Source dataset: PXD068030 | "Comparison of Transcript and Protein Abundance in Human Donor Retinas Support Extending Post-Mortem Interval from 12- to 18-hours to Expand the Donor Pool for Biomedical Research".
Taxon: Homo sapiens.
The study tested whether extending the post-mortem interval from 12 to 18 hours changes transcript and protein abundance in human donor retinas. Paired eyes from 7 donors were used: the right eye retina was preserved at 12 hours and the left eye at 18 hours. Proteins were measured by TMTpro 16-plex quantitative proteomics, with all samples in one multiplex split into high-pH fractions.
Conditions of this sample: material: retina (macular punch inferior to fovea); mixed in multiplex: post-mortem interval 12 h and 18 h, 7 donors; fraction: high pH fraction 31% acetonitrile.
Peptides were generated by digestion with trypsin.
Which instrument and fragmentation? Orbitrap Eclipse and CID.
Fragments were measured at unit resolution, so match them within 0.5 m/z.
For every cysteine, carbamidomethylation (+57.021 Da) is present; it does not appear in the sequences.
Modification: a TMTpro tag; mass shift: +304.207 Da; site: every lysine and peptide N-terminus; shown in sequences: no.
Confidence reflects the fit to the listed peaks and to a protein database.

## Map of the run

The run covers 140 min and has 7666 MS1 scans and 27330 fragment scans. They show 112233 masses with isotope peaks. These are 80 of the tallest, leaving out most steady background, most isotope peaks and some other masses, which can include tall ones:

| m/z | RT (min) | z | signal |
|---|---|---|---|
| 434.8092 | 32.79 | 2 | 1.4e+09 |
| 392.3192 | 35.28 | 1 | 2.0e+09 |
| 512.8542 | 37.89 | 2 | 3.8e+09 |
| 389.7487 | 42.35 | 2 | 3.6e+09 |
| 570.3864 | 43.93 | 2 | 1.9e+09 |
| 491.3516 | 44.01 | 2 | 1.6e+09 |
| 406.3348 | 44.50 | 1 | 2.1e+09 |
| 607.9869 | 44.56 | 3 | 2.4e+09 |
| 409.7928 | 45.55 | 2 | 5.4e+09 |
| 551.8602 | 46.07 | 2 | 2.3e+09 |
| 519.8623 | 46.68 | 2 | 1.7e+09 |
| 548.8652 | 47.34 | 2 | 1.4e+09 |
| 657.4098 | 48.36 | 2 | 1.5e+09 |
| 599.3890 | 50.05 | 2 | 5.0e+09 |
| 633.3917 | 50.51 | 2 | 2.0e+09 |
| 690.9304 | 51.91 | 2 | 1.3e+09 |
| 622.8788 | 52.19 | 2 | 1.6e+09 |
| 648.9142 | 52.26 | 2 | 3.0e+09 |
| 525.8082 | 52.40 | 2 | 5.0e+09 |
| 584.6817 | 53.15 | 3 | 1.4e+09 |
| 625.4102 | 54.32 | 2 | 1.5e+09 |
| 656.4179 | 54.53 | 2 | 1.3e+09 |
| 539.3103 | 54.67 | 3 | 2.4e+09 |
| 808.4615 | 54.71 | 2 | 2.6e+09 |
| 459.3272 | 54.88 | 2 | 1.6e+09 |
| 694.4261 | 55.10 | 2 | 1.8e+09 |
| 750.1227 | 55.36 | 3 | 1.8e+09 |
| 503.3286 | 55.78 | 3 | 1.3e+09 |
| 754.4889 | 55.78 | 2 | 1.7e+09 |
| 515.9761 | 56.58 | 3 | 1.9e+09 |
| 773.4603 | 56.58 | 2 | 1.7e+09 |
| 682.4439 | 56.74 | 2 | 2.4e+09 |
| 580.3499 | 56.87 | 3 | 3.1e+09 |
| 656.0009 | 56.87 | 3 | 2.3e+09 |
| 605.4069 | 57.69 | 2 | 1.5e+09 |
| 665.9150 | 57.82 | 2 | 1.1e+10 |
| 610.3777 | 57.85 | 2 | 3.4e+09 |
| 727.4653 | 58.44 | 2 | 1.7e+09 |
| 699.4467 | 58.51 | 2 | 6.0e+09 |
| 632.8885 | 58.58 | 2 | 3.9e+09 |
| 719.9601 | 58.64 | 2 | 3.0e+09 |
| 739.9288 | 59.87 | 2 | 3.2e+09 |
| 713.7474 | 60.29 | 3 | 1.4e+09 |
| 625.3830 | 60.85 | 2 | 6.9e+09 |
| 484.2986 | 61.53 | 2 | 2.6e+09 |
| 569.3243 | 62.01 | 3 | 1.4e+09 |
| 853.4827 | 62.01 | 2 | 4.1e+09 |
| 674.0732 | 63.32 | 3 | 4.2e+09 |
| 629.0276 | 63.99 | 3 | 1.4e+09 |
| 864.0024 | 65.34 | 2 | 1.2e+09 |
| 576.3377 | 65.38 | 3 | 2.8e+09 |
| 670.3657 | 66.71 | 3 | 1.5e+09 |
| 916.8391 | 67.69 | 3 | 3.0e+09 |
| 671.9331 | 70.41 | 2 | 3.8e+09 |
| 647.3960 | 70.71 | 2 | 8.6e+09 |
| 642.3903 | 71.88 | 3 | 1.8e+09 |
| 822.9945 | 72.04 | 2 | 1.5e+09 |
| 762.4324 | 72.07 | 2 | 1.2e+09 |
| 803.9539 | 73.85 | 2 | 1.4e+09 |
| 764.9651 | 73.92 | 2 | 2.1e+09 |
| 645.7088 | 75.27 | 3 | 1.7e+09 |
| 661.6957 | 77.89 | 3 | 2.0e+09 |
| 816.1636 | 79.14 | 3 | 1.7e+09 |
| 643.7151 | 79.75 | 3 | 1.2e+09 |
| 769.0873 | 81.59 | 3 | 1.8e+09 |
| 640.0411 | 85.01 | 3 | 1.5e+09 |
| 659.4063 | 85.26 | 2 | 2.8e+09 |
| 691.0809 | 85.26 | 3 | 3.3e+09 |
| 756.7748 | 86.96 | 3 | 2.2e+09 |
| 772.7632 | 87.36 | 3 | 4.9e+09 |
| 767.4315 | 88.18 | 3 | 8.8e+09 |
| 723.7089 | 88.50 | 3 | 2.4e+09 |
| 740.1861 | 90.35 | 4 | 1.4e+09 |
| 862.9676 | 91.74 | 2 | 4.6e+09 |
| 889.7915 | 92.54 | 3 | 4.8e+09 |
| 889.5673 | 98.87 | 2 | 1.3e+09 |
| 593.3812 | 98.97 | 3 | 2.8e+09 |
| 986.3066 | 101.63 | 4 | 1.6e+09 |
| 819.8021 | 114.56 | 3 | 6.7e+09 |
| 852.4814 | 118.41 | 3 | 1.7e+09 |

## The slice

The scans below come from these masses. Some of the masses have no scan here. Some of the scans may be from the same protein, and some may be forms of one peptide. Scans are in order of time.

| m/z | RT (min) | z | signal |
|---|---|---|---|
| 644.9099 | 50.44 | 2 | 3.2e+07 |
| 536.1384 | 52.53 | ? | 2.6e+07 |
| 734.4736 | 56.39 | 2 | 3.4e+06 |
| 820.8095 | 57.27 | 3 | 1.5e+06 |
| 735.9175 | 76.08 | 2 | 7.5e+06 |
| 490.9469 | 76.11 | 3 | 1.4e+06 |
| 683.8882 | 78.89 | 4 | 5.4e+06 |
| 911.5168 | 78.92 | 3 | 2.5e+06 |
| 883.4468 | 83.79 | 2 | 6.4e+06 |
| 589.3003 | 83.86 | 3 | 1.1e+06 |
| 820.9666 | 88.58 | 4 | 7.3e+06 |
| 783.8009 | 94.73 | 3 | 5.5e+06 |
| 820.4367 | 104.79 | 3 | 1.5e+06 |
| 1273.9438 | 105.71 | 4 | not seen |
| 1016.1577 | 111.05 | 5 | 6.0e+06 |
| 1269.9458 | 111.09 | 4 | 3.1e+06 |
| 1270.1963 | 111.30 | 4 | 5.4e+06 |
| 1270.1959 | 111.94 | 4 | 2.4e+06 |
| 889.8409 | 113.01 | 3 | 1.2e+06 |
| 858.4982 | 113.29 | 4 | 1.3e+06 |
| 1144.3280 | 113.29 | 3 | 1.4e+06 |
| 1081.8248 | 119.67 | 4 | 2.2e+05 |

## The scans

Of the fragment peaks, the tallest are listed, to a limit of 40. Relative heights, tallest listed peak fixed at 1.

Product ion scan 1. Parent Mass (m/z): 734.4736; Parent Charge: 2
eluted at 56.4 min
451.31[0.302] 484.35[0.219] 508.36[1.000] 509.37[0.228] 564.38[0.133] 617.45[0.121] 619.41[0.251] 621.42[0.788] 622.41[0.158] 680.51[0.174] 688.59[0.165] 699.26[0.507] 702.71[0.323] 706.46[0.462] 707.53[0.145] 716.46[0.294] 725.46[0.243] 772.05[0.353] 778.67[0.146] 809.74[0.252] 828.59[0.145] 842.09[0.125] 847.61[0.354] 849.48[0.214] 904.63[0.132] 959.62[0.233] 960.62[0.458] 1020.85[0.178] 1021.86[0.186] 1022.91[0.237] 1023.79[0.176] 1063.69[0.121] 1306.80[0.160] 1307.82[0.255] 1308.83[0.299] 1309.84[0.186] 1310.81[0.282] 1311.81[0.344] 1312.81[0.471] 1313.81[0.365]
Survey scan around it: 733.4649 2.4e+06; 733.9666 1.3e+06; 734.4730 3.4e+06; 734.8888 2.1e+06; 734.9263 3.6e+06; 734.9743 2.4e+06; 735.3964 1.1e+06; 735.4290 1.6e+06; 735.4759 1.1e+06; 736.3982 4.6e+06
Interpreted peaks:
y1 +K	451.31
y2 +G	508.36
y3 +I	621.42
y5 +LI	847.61
y6 +G	904.63
b3 +STA	564.38
b7	960.62
b5-18	716.46
p-18(2+)	725.46
y2 13C	509.37
y3 13C	622.41
Candidate: STAGLIIGK [98%]

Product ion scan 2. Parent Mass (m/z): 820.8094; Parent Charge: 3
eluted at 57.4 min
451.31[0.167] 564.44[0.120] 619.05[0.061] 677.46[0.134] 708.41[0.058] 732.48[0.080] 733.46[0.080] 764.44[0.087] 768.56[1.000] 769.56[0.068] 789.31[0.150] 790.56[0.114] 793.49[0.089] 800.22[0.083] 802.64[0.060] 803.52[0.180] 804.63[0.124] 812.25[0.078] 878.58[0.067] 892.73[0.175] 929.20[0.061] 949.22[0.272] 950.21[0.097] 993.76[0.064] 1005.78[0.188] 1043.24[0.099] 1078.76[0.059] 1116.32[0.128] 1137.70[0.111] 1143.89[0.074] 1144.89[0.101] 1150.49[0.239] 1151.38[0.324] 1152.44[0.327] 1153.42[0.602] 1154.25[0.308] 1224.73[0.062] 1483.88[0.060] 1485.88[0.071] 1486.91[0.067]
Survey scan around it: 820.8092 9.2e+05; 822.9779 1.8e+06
Interpreted peaks:
y1 +K	451.31
y2 +L	564.44
y3 +L	677.46
y4 +L	790.56
y7 +CNC	1224.73
y10(2+) +EKA	929.20
y11(2+) +E	993.76
y12(2+) +V	1043.24
b6(2+)	619.05
b10(2+)	892.73
b11(2+) +L	949.22
b12(2+) +L	1005.78
a5	1137.70
Candidate: AVEEKACNCLLLK [99%]

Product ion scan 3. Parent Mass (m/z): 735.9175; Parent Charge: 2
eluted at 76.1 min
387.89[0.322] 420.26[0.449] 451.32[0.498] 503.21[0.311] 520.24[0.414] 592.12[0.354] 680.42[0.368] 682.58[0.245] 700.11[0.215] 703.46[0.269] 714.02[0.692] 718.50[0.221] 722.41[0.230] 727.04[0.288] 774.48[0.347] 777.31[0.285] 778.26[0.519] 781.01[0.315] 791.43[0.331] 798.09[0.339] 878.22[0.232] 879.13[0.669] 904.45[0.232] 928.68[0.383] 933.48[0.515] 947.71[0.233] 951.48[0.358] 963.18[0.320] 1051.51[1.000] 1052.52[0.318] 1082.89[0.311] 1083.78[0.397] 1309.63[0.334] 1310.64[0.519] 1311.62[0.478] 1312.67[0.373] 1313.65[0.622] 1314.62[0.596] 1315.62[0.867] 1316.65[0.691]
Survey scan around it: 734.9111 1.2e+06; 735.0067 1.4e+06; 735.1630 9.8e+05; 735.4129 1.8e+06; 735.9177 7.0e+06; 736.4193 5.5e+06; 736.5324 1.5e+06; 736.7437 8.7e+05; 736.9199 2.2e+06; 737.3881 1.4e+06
Interpreted peaks:
y4	520.24
y7 +ATV	791.43
y8 +L	904.45
y9 +F	1051.51
b1 +D	420.26
b3 +FL	680.42
b6 +ATV	951.48
b6-18	933.48
p-18(2+)	727.04
y9 13C	1052.52
Candidate: DFLATVPTFR [90%]

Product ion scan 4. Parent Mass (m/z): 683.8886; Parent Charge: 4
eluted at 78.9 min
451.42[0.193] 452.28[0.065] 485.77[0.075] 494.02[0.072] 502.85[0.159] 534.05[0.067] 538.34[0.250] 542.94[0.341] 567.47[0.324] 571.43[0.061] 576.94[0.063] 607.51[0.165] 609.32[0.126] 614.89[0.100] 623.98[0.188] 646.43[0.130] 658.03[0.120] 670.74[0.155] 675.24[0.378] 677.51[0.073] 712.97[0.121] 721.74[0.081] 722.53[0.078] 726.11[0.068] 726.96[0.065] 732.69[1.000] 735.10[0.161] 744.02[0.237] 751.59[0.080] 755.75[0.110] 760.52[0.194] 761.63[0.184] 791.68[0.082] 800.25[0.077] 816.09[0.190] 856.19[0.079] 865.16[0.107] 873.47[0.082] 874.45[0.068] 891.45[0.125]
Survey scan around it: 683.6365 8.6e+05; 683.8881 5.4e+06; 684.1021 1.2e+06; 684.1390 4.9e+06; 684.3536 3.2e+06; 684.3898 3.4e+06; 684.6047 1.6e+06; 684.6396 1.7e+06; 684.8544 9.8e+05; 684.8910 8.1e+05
Interpreted peaks:
y1 +K	451.42
y2 +S	538.34
y4(2+) +NK	542.94
y5(2+) +E	607.51
y6(2+) +T	658.03
y8(2+) +DG	744.02
y10(2+) +EL	865.16
b5	891.45
b7(2+) +LE	567.47
b8(2+) +L	623.98
y10-18(2+)	856.19
b11-18(2+)	751.59
b12-18(2+)	816.09
y11(3+) or b8-18(2+)	614.89
b4 or b11(2+)	760.52
y1 13C	452.28
Candidate: LDNLMLELDGTENKSK [99%]

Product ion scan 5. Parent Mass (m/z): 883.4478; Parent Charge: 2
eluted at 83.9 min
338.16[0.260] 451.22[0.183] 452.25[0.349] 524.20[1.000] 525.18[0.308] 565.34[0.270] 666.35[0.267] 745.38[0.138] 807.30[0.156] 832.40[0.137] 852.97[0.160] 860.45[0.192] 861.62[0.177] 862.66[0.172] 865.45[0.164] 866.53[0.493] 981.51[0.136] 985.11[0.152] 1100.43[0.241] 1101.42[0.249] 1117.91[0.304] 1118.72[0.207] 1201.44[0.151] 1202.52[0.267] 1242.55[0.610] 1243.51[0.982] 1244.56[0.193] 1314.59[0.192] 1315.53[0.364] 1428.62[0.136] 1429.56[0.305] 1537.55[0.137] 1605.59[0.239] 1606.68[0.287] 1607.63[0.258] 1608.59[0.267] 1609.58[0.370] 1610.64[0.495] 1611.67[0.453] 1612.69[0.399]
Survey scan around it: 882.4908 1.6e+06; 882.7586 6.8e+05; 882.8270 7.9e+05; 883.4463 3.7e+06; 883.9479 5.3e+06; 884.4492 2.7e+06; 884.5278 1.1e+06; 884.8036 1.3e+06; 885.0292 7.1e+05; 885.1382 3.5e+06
Interpreted peaks:
y2 +YR	338.16
y4 +GE	524.20
y8	1100.43
y9 +T	1201.44
y10 +L	1314.59
b1 +F	452.25
b2 +L	565.34
b3 +T	666.35
b7	1242.55
b9 +GE	1428.62
y4 13C	525.18
Candidate: FLTWQFDGEYR [99%]

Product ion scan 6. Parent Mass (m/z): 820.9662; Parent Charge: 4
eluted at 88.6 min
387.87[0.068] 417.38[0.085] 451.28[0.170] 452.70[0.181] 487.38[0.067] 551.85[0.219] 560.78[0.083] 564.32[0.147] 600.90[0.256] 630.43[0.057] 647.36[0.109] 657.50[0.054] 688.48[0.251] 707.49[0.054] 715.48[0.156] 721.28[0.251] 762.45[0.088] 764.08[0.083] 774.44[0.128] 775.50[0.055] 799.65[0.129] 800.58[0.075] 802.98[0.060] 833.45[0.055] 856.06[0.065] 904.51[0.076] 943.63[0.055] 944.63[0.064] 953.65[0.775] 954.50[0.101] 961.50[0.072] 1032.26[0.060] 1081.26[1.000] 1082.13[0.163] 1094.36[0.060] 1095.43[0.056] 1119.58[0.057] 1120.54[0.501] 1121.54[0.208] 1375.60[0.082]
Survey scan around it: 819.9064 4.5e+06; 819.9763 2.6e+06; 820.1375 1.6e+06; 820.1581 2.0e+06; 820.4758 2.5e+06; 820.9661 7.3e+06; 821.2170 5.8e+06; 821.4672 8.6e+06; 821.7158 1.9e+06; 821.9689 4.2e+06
Interpreted peaks:
y1 +K	451.28
y2 +L	564.32
y4 +PI	774.44
y4(2+)	387.87
y8(2+)	600.90
y9(2+) +L	657.50
y15(2+)	953.65
y18(2+) +PGT	1081.26
b3 +TQL	647.36
b4 +W	833.45
b4(2+)	417.38
b5 +A	904.51
b5(2+)	452.70
b7 +SE	1120.54
b7(2+)	560.78
b10 +PGT	1375.60
b10(2+)	688.48
y15-18(2+)	944.63
b3-17	630.43
y4 13C	775.50
b7 13C	1121.54
Candidate: TQLWASEPGTPPLPTSLPSQNPILK [99%]

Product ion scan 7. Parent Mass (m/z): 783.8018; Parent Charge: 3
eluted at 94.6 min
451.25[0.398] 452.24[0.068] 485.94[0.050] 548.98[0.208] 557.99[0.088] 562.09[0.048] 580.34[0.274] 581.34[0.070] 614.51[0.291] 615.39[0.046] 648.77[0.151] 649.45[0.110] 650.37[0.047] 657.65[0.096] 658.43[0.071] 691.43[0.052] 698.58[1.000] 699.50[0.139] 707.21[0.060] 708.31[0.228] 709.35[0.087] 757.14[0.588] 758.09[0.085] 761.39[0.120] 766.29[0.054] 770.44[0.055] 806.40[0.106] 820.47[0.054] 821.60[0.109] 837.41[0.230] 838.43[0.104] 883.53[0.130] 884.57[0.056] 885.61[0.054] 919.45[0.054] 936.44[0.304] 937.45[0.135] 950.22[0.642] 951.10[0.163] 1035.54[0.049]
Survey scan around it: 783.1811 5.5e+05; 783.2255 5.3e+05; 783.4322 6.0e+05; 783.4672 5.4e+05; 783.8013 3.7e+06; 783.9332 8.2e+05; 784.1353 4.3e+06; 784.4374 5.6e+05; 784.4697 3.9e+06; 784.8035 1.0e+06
Interpreted peaks:
y1 +K	451.25
y2 +E	580.34
y3 +Q	708.31
y4 +E	837.41
y5 +V	936.44
y6 +V	1035.54
b5	770.44
b6 +I	883.53
b9(2+) +SSG	557.99
b10(2+) +L	614.51
b13(2+) +SVV	757.14
b14(2+) +E	821.60
b16(2+) +QE	950.22
y3-17	691.43
y4-17	820.47
y5-17	919.45
b9-18(2+)	548.98
b12-18(2+)	698.58
y1 13C	452.24
y2 13C	581.34
y3 13C	709.35
y4 13C	838.43
b6 13C	884.57
y5 13C	937.45
Candidate: IAPALISSGLSVVEQEK [99%]

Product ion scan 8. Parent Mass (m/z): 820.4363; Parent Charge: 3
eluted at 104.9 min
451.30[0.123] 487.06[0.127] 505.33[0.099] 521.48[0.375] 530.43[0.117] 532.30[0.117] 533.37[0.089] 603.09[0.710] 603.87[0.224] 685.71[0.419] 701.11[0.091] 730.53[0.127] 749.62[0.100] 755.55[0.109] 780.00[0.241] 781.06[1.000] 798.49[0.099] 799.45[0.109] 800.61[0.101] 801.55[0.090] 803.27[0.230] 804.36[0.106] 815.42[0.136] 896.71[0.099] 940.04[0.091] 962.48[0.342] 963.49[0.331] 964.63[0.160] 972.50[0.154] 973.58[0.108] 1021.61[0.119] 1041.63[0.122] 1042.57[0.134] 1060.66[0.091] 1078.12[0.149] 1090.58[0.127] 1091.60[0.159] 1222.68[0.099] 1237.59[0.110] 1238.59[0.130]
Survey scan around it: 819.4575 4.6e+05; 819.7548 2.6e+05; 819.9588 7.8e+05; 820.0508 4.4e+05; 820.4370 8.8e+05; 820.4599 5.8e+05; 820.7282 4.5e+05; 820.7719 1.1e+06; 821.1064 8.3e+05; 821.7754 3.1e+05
Interpreted peaks:
y4	532.30
y7 +PGE	815.42
y8 +F	962.48
y9 +Q	1090.58
y10 +F	1237.59
y11(2+) +Y	701.11
y17(2+)	1021.61
b2 +LS	505.33
b4 +PQ	730.53
b6 +EI	972.50
b7(2+) +S	530.43
b8 +Y	1222.68
b9(2+) +F	685.71
b10(2+) +Q	749.62
b7-18	1041.63
b7-17	1042.57
b6 13C	973.58
Candidate: LSPQEISYFQFPGELLMR [99%]

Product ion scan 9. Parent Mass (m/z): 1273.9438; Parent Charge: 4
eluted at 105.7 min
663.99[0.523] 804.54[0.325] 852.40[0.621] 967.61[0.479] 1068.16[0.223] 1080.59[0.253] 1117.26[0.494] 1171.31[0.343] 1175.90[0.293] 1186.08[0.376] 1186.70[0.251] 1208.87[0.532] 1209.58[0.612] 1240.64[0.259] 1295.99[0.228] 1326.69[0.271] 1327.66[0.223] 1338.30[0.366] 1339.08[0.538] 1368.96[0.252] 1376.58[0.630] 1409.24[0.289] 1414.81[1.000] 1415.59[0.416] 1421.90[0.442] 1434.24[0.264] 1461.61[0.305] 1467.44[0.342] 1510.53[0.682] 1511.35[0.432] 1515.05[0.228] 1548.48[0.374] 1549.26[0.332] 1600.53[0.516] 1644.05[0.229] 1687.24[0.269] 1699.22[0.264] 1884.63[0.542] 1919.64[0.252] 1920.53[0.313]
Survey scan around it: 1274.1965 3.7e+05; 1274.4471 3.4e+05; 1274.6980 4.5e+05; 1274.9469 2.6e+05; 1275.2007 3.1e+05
Interpreted peaks:
y5	852.40
y6 +D	967.61
y7 +L	1080.59
y8 +E	1209.58
y19(2+)	1421.90
y21(2+) +SV	1515.05
y25(2+)	1687.24
y30(2+)	1919.64
b10	1326.69
b10(2+)	663.99
b13(2+) +PAL	804.54
b21(2+)	1175.90
b22(2+) +E	1240.64
b24(2+) +QE	1368.96
b27(2+) +KLD	1699.22
b28(3+) +N	1171.31
b29(3+) +L	1208.87
b34(3+)	1414.81
b36(3+) +GT	1467.44
b37(3+) +E	1510.53
b38(3+) +N	1548.48
b20-18(2+)	1117.26
b10 13C	1327.66
Candidate: AVDHINSTIAPALISSGLSVVEQEKLDNLM[+15.9949]LELDGTENK [99%]

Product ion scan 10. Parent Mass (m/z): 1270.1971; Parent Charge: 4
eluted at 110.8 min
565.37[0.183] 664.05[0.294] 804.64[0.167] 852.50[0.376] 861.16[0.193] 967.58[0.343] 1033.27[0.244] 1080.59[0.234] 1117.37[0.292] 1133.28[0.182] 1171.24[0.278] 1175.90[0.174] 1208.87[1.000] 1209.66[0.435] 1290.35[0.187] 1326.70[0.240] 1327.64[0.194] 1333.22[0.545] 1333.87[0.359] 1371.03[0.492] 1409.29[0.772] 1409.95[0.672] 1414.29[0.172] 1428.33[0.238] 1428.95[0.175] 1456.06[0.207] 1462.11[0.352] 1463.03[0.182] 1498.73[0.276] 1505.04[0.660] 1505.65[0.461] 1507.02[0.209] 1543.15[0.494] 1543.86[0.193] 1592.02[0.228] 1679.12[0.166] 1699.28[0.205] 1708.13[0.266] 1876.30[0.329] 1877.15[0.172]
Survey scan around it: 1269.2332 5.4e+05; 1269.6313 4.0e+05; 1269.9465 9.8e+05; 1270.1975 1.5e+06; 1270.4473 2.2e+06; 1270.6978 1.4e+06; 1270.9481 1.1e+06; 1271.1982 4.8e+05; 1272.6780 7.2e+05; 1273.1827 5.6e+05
Interpreted peaks:
y2 +NK	565.37
y5 +GTE	852.50
y6 +D	967.58
y7 +L	1080.59
y8 +E	1209.66
y21(2+)	1507.02
y23(2+) +GL	1592.02
y25(2+) +SS	1679.12
y29(2+)	1876.30
b10	1326.70
b10(2+)	664.05
b13(2+) +PAL	804.64
b14(2+) +I	861.16
b18(2+)	1033.27
b21(2+) +SVV	1175.90
b27(2+)	1699.28
b27(3+)	1133.28
b29(3+) +NL	1208.87
b31(3+) +ML	1290.35
b32(3+) +E	1333.22
b33(3+) +L	1371.03
b34(3+) +D	1409.29
b35(3+) +G	1428.33
b36(3+) +T	1462.11
b37(3+) +E	1505.04
b38(3+) +N	1543.15
b20-18(2+)	1117.37
y15(2+) or b28(3+)	1171.24
b10 13C	1327.64
Candidate: AVDHINSTIAPALISSGLSVVEQEKLDNLMLELDGTENK via the M+1 peak [90%]

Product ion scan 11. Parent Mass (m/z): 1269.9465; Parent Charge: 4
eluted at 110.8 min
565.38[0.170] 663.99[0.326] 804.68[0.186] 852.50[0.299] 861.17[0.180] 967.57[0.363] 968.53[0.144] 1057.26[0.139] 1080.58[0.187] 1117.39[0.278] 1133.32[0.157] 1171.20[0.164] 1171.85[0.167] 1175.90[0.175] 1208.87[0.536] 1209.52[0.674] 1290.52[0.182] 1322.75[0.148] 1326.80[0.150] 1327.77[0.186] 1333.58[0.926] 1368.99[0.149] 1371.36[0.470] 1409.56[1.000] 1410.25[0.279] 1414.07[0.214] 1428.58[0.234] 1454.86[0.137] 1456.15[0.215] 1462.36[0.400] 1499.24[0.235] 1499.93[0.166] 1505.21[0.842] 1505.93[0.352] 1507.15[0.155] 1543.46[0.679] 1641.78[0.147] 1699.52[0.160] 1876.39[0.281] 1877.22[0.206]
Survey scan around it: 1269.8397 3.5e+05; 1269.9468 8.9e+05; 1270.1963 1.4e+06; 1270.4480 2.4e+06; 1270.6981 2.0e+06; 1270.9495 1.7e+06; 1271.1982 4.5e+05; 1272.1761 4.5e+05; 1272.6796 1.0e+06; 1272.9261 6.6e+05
Compared with scan 9, this peptide measures about 15.99 Da lighter. The peaks in common include scan 9's b13(2+), b21(2+), b24(2+), b29(3+), y5, y6, y7 and y8. Shifted by that mass, divided by the ion's charge: that scan's b34(3+) to 1409.56, b37(3+) to 1505.21, y19(2+) to 1414.07.
Interpreted peaks:
y2 +NK	565.38
y5 +GTE	852.50
y6 +D	967.57
y7 +L	1080.58
y8 +E	1209.52
y9 +L	1322.75
y19(2+)	1414.07
y29(2+)	1876.39
b10	1326.80
b10(2+)	663.99
b13(2+) +PAL	804.68
b14(2+) +I	861.17
b21(2+)	1175.90
b24(2+) +EQE	1368.99
b25(3+) +K	1057.26
b26(2+) +L	1641.78
b27(3+) +D	1133.32
b29(3+) +NL	1208.87
b34(3+)	1409.56
b37(3+) +GTE	1505.21
b20-18(2+)	1117.39
y15(2+) or b28(3+)	1171.20
y6 13C	968.53
Candidate: AVDHINSTIAPALISSGLSVVEQEKLDNLMLELDGTENK [90%]

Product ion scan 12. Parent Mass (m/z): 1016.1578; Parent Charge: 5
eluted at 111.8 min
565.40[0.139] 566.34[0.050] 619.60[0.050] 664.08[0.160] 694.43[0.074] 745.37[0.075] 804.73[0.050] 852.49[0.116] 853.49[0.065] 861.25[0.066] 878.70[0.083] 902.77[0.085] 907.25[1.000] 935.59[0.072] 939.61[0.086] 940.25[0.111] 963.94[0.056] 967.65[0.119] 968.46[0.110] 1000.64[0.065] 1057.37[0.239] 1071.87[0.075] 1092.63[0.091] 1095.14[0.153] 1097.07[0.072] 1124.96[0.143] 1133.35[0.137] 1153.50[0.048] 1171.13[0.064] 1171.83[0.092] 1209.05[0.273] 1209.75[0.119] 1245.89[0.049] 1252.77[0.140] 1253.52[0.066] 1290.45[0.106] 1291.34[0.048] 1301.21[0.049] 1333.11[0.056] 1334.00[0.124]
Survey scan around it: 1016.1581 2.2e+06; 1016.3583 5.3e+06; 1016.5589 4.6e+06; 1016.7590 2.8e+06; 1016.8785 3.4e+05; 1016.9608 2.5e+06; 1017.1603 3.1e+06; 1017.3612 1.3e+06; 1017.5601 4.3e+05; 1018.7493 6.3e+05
Same neutral mass as scan 11, at another charge. The peaks in common include scan 11's b10(2+), b13(2+), b14(2+), b27(3+), b29(3+), y2, y5 and y8.
Interpreted peaks:
y2 +NK	565.40
y3 +E	694.43
y5 +GT	852.49
y8 +ELD	1209.75
b10(2+)	664.08
b13(2+) +PAL	804.73
b14(2+) +I	861.25
b27(3+)	1133.35
b29(3+) +NL	1209.05
b30(3+) +M	1252.77
b31(3+) +L	1290.45
y6 or b17-18(2+)	967.65
y2 13C	566.34
y5 13C	853.49
Candidate: AVDHINSTIAPALISSGLSVVEQEKLDNLMLELDGTENK [90%]

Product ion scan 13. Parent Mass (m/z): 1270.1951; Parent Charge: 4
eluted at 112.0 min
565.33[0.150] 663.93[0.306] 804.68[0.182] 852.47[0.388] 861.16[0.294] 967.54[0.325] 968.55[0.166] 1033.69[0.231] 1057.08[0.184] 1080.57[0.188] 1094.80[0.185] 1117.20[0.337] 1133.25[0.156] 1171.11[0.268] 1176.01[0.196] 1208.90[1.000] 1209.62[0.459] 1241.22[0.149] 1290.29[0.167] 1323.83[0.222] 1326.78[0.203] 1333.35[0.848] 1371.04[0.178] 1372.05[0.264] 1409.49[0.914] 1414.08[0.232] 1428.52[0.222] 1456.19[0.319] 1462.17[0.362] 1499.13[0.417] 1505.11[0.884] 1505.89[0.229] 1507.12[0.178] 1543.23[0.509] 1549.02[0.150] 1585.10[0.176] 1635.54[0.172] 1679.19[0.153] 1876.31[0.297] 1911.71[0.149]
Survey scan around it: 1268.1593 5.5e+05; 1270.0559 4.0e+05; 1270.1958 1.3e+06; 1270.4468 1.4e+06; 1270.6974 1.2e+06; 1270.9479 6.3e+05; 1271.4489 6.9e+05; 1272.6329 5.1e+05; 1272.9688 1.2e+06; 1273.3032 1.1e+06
Interpreted peaks:
y2 +NK	565.33
y5 +GTE	852.47
y6 +D	967.54
y7 +L	1080.57
y8 +E	1209.62
y19(2+)	1414.08
y24(2+)	1635.54
y25(2+) +S	1679.19
y29(2+)	1876.31
y30(2+) +A	1911.71
b10	1326.78
b10(2+)	663.93
b13(2+) +PAL	804.68
b14(2+) +I	861.16
b21(2+)	1176.01
b25(2+)	1585.10
b25(3+)	1057.08
b26(3+) +L	1094.80
b27(3+) +D	1133.25
b29(3+) +NL	1208.90
b31(3+) +ML	1290.29
b32(3+) +E	1333.35
b33(3+) +L	1371.04
b34(3+) +D	1409.49
b36(3+) +GT	1462.17
b37(3+) +E	1505.11
b38(3+) +N	1543.23
b20-18(2+)	1117.20
y15(2+) or b28(3+)	1171.11
y6 13C	968.55
Candidate: AVDHINSTIAPALISSGLSVVEQEKLDNLMLELDGTENK via the M+1 peak [80%]

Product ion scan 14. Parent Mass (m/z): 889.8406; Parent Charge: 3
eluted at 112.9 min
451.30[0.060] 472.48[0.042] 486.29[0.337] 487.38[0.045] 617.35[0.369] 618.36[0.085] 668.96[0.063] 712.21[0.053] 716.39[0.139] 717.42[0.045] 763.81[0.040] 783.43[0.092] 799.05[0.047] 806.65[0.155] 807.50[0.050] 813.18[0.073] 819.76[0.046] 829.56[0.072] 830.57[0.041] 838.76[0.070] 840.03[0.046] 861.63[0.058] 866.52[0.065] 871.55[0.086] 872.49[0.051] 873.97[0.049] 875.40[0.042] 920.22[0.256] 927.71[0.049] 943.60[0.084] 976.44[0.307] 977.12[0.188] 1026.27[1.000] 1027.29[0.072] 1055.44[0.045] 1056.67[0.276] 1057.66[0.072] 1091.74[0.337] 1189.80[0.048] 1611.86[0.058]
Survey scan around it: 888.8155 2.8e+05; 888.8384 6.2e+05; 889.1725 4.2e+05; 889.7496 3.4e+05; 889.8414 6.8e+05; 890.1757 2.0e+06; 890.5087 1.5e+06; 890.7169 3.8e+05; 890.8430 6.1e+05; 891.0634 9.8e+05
Interpreted peaks:
y4	486.29
y5 +M	617.35
y6 +V	716.39
y7 +L	829.56
y14	1611.86
y14(2+)	806.65
b6	943.60
b7 +L	1056.67
b14(2+)	920.22
b15(2+) +L	976.44
b16(2+) +V	1026.27
b17(2+) +M	1091.74
y4 13C	487.38
y5 13C	618.36
y6 13C	717.42
b7 13C	1057.66
Candidate: VNIAQLLPQEDLEALVMPTLR [90%]

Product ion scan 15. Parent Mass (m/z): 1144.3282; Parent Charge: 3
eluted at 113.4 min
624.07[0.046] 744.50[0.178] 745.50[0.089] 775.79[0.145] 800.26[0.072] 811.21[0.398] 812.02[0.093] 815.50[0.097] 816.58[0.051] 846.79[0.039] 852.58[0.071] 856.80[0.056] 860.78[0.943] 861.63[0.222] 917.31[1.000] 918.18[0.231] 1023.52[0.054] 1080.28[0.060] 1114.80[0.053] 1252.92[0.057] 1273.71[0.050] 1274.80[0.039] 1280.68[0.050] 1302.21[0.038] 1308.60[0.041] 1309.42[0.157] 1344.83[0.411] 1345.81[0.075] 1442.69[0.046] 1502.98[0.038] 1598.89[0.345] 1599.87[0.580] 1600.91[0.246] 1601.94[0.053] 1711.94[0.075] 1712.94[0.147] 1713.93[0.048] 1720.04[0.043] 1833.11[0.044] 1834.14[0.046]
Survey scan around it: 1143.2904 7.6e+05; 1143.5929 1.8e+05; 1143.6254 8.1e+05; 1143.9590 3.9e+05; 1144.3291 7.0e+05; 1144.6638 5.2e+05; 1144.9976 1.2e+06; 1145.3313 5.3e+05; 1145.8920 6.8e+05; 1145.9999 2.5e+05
Interpreted peaks:
y6	744.50
y7 +A	815.50
y11	1273.71
y14 +PDL	1598.89
y14(2+)	800.26
y15 +L	1711.94
y15(2+)	856.80
b2 +KD	852.58
b6(2+)	624.07
b9(2+) +SSE	775.79
b10(2+) +A	811.21
b11 +V	1720.04
b11(2+)	860.78
b12 +L	1833.11
b12(2+)	917.31
b19(2+)	1308.60
y6 13C	745.50
y7 13C	816.58
y11 13C	1274.80
b12 13C	1834.14
Candidate: KDPALLSSEAVLPDLTDELAPVFLLR [90%]

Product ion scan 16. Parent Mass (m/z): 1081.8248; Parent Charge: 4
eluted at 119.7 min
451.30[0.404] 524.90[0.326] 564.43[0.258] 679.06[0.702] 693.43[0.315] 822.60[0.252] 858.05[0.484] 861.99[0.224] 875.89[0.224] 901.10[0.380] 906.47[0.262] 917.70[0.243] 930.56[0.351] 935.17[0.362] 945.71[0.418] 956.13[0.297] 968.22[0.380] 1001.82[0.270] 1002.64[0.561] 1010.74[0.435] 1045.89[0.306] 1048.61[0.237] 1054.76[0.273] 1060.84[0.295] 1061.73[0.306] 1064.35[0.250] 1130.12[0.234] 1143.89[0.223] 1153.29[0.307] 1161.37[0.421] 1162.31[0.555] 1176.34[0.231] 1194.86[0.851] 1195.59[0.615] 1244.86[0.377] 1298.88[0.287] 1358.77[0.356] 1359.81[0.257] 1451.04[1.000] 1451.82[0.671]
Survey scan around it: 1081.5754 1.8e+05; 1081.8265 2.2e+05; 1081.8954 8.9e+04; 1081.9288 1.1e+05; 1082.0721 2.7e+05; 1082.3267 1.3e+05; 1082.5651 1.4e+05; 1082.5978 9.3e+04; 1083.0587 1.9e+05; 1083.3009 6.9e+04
Interpreted peaks:
y1 +K	451.30
y2 +L	564.43
y3 +E	693.43
y10(2+)	679.06
y15(2+)	930.56
y16(2+) +C	1010.74
y17(2+) +T	1060.84
y19(2+) +SL	1161.37
b6	917.70
b9 +VDL	1244.86
b10 +N	1358.77
b17(2+)	1045.89
b19-18(2+)	1143.89
b10 13C	1359.81
Candidate: VLVMGIVDLNPESFAISLTCGDSEDPPADVAIELK via the M+1 peak [85%]

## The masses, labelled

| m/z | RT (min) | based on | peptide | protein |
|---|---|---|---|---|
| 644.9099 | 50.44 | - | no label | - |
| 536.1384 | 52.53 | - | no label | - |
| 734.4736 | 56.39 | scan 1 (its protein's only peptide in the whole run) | STAGLIIGK | NOVA1 (or a close relative) (rests on one peptide) |
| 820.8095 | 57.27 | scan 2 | AVEEKACNCLLLK | ENO2 |
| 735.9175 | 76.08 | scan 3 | DFLATVPTFR | GRK7 |
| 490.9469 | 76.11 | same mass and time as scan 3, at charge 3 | DFLATVPTFR | GRK7 |
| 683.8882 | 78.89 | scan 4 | LDNLMLELDGTENKSK | ENO2 |
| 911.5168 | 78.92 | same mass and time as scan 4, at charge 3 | LDNLMLELDGTENKSK | ENO2 |
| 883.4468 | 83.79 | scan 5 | FLTWQFDGEYR | TOMM40L |
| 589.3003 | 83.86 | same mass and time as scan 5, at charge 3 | FLTWQFDGEYR | TOMM40L |
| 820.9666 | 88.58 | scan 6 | TQLWASEPGTPPLPTSLPSQNPILK | SRRT |
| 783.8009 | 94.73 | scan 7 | IAPALISSGLSVVEQEK | ENO2 |
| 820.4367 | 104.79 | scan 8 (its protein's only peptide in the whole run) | LSPQEISYFQFPGELLMR | SLC1A7 (rests on one peptide) |
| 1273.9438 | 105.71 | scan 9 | AVDHINSTIAPALISSGLSVVEQEKLDNLM[+15.9949]LELDGTENK | ENO2 |
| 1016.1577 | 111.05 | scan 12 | AVDHINSTIAPALISSGLSVVEQEKLDNLMLELDGTENK | ENO2 |
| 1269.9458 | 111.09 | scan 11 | AVDHINSTIAPALISSGLSVVEQEKLDNLMLELDGTENK | ENO2 |
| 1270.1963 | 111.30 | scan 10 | AVDHINSTIAPALISSGLSVVEQEKLDNLMLELDGTENK via the M+1 peak | ENO2 |
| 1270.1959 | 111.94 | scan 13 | AVDHINSTIAPALISSGLSVVEQEKLDNLMLELDGTENK via the M+1 peak (uncertain) | ENO2, if the peptide is right |
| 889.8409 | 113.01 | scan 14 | VNIAQLLPQEDLEALVMPTLR | PPP2R1A |
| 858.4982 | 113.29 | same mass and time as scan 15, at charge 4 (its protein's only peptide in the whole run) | KDPALLSSEAVLPDLTDELAPVFLLR | DNAJC16 (rests on one peptide) |
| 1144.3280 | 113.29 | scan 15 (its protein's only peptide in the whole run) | KDPALLSSEAVLPDLTDELAPVFLLR | DNAJC16 (rests on one peptide) |
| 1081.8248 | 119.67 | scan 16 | VLVMGIVDLNPESFAISLTCGDSEDPPADVAIELK via the M+1 peak | LGALSL |

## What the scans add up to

- Scans 2, 4, 7, 9, 10, 11 and 12: 4 peptides of Gamma-enolase (ENO2, P09104). These scans cover residues 65-105 and 331-343 of its 434 residues. Scan 13 may belong here too.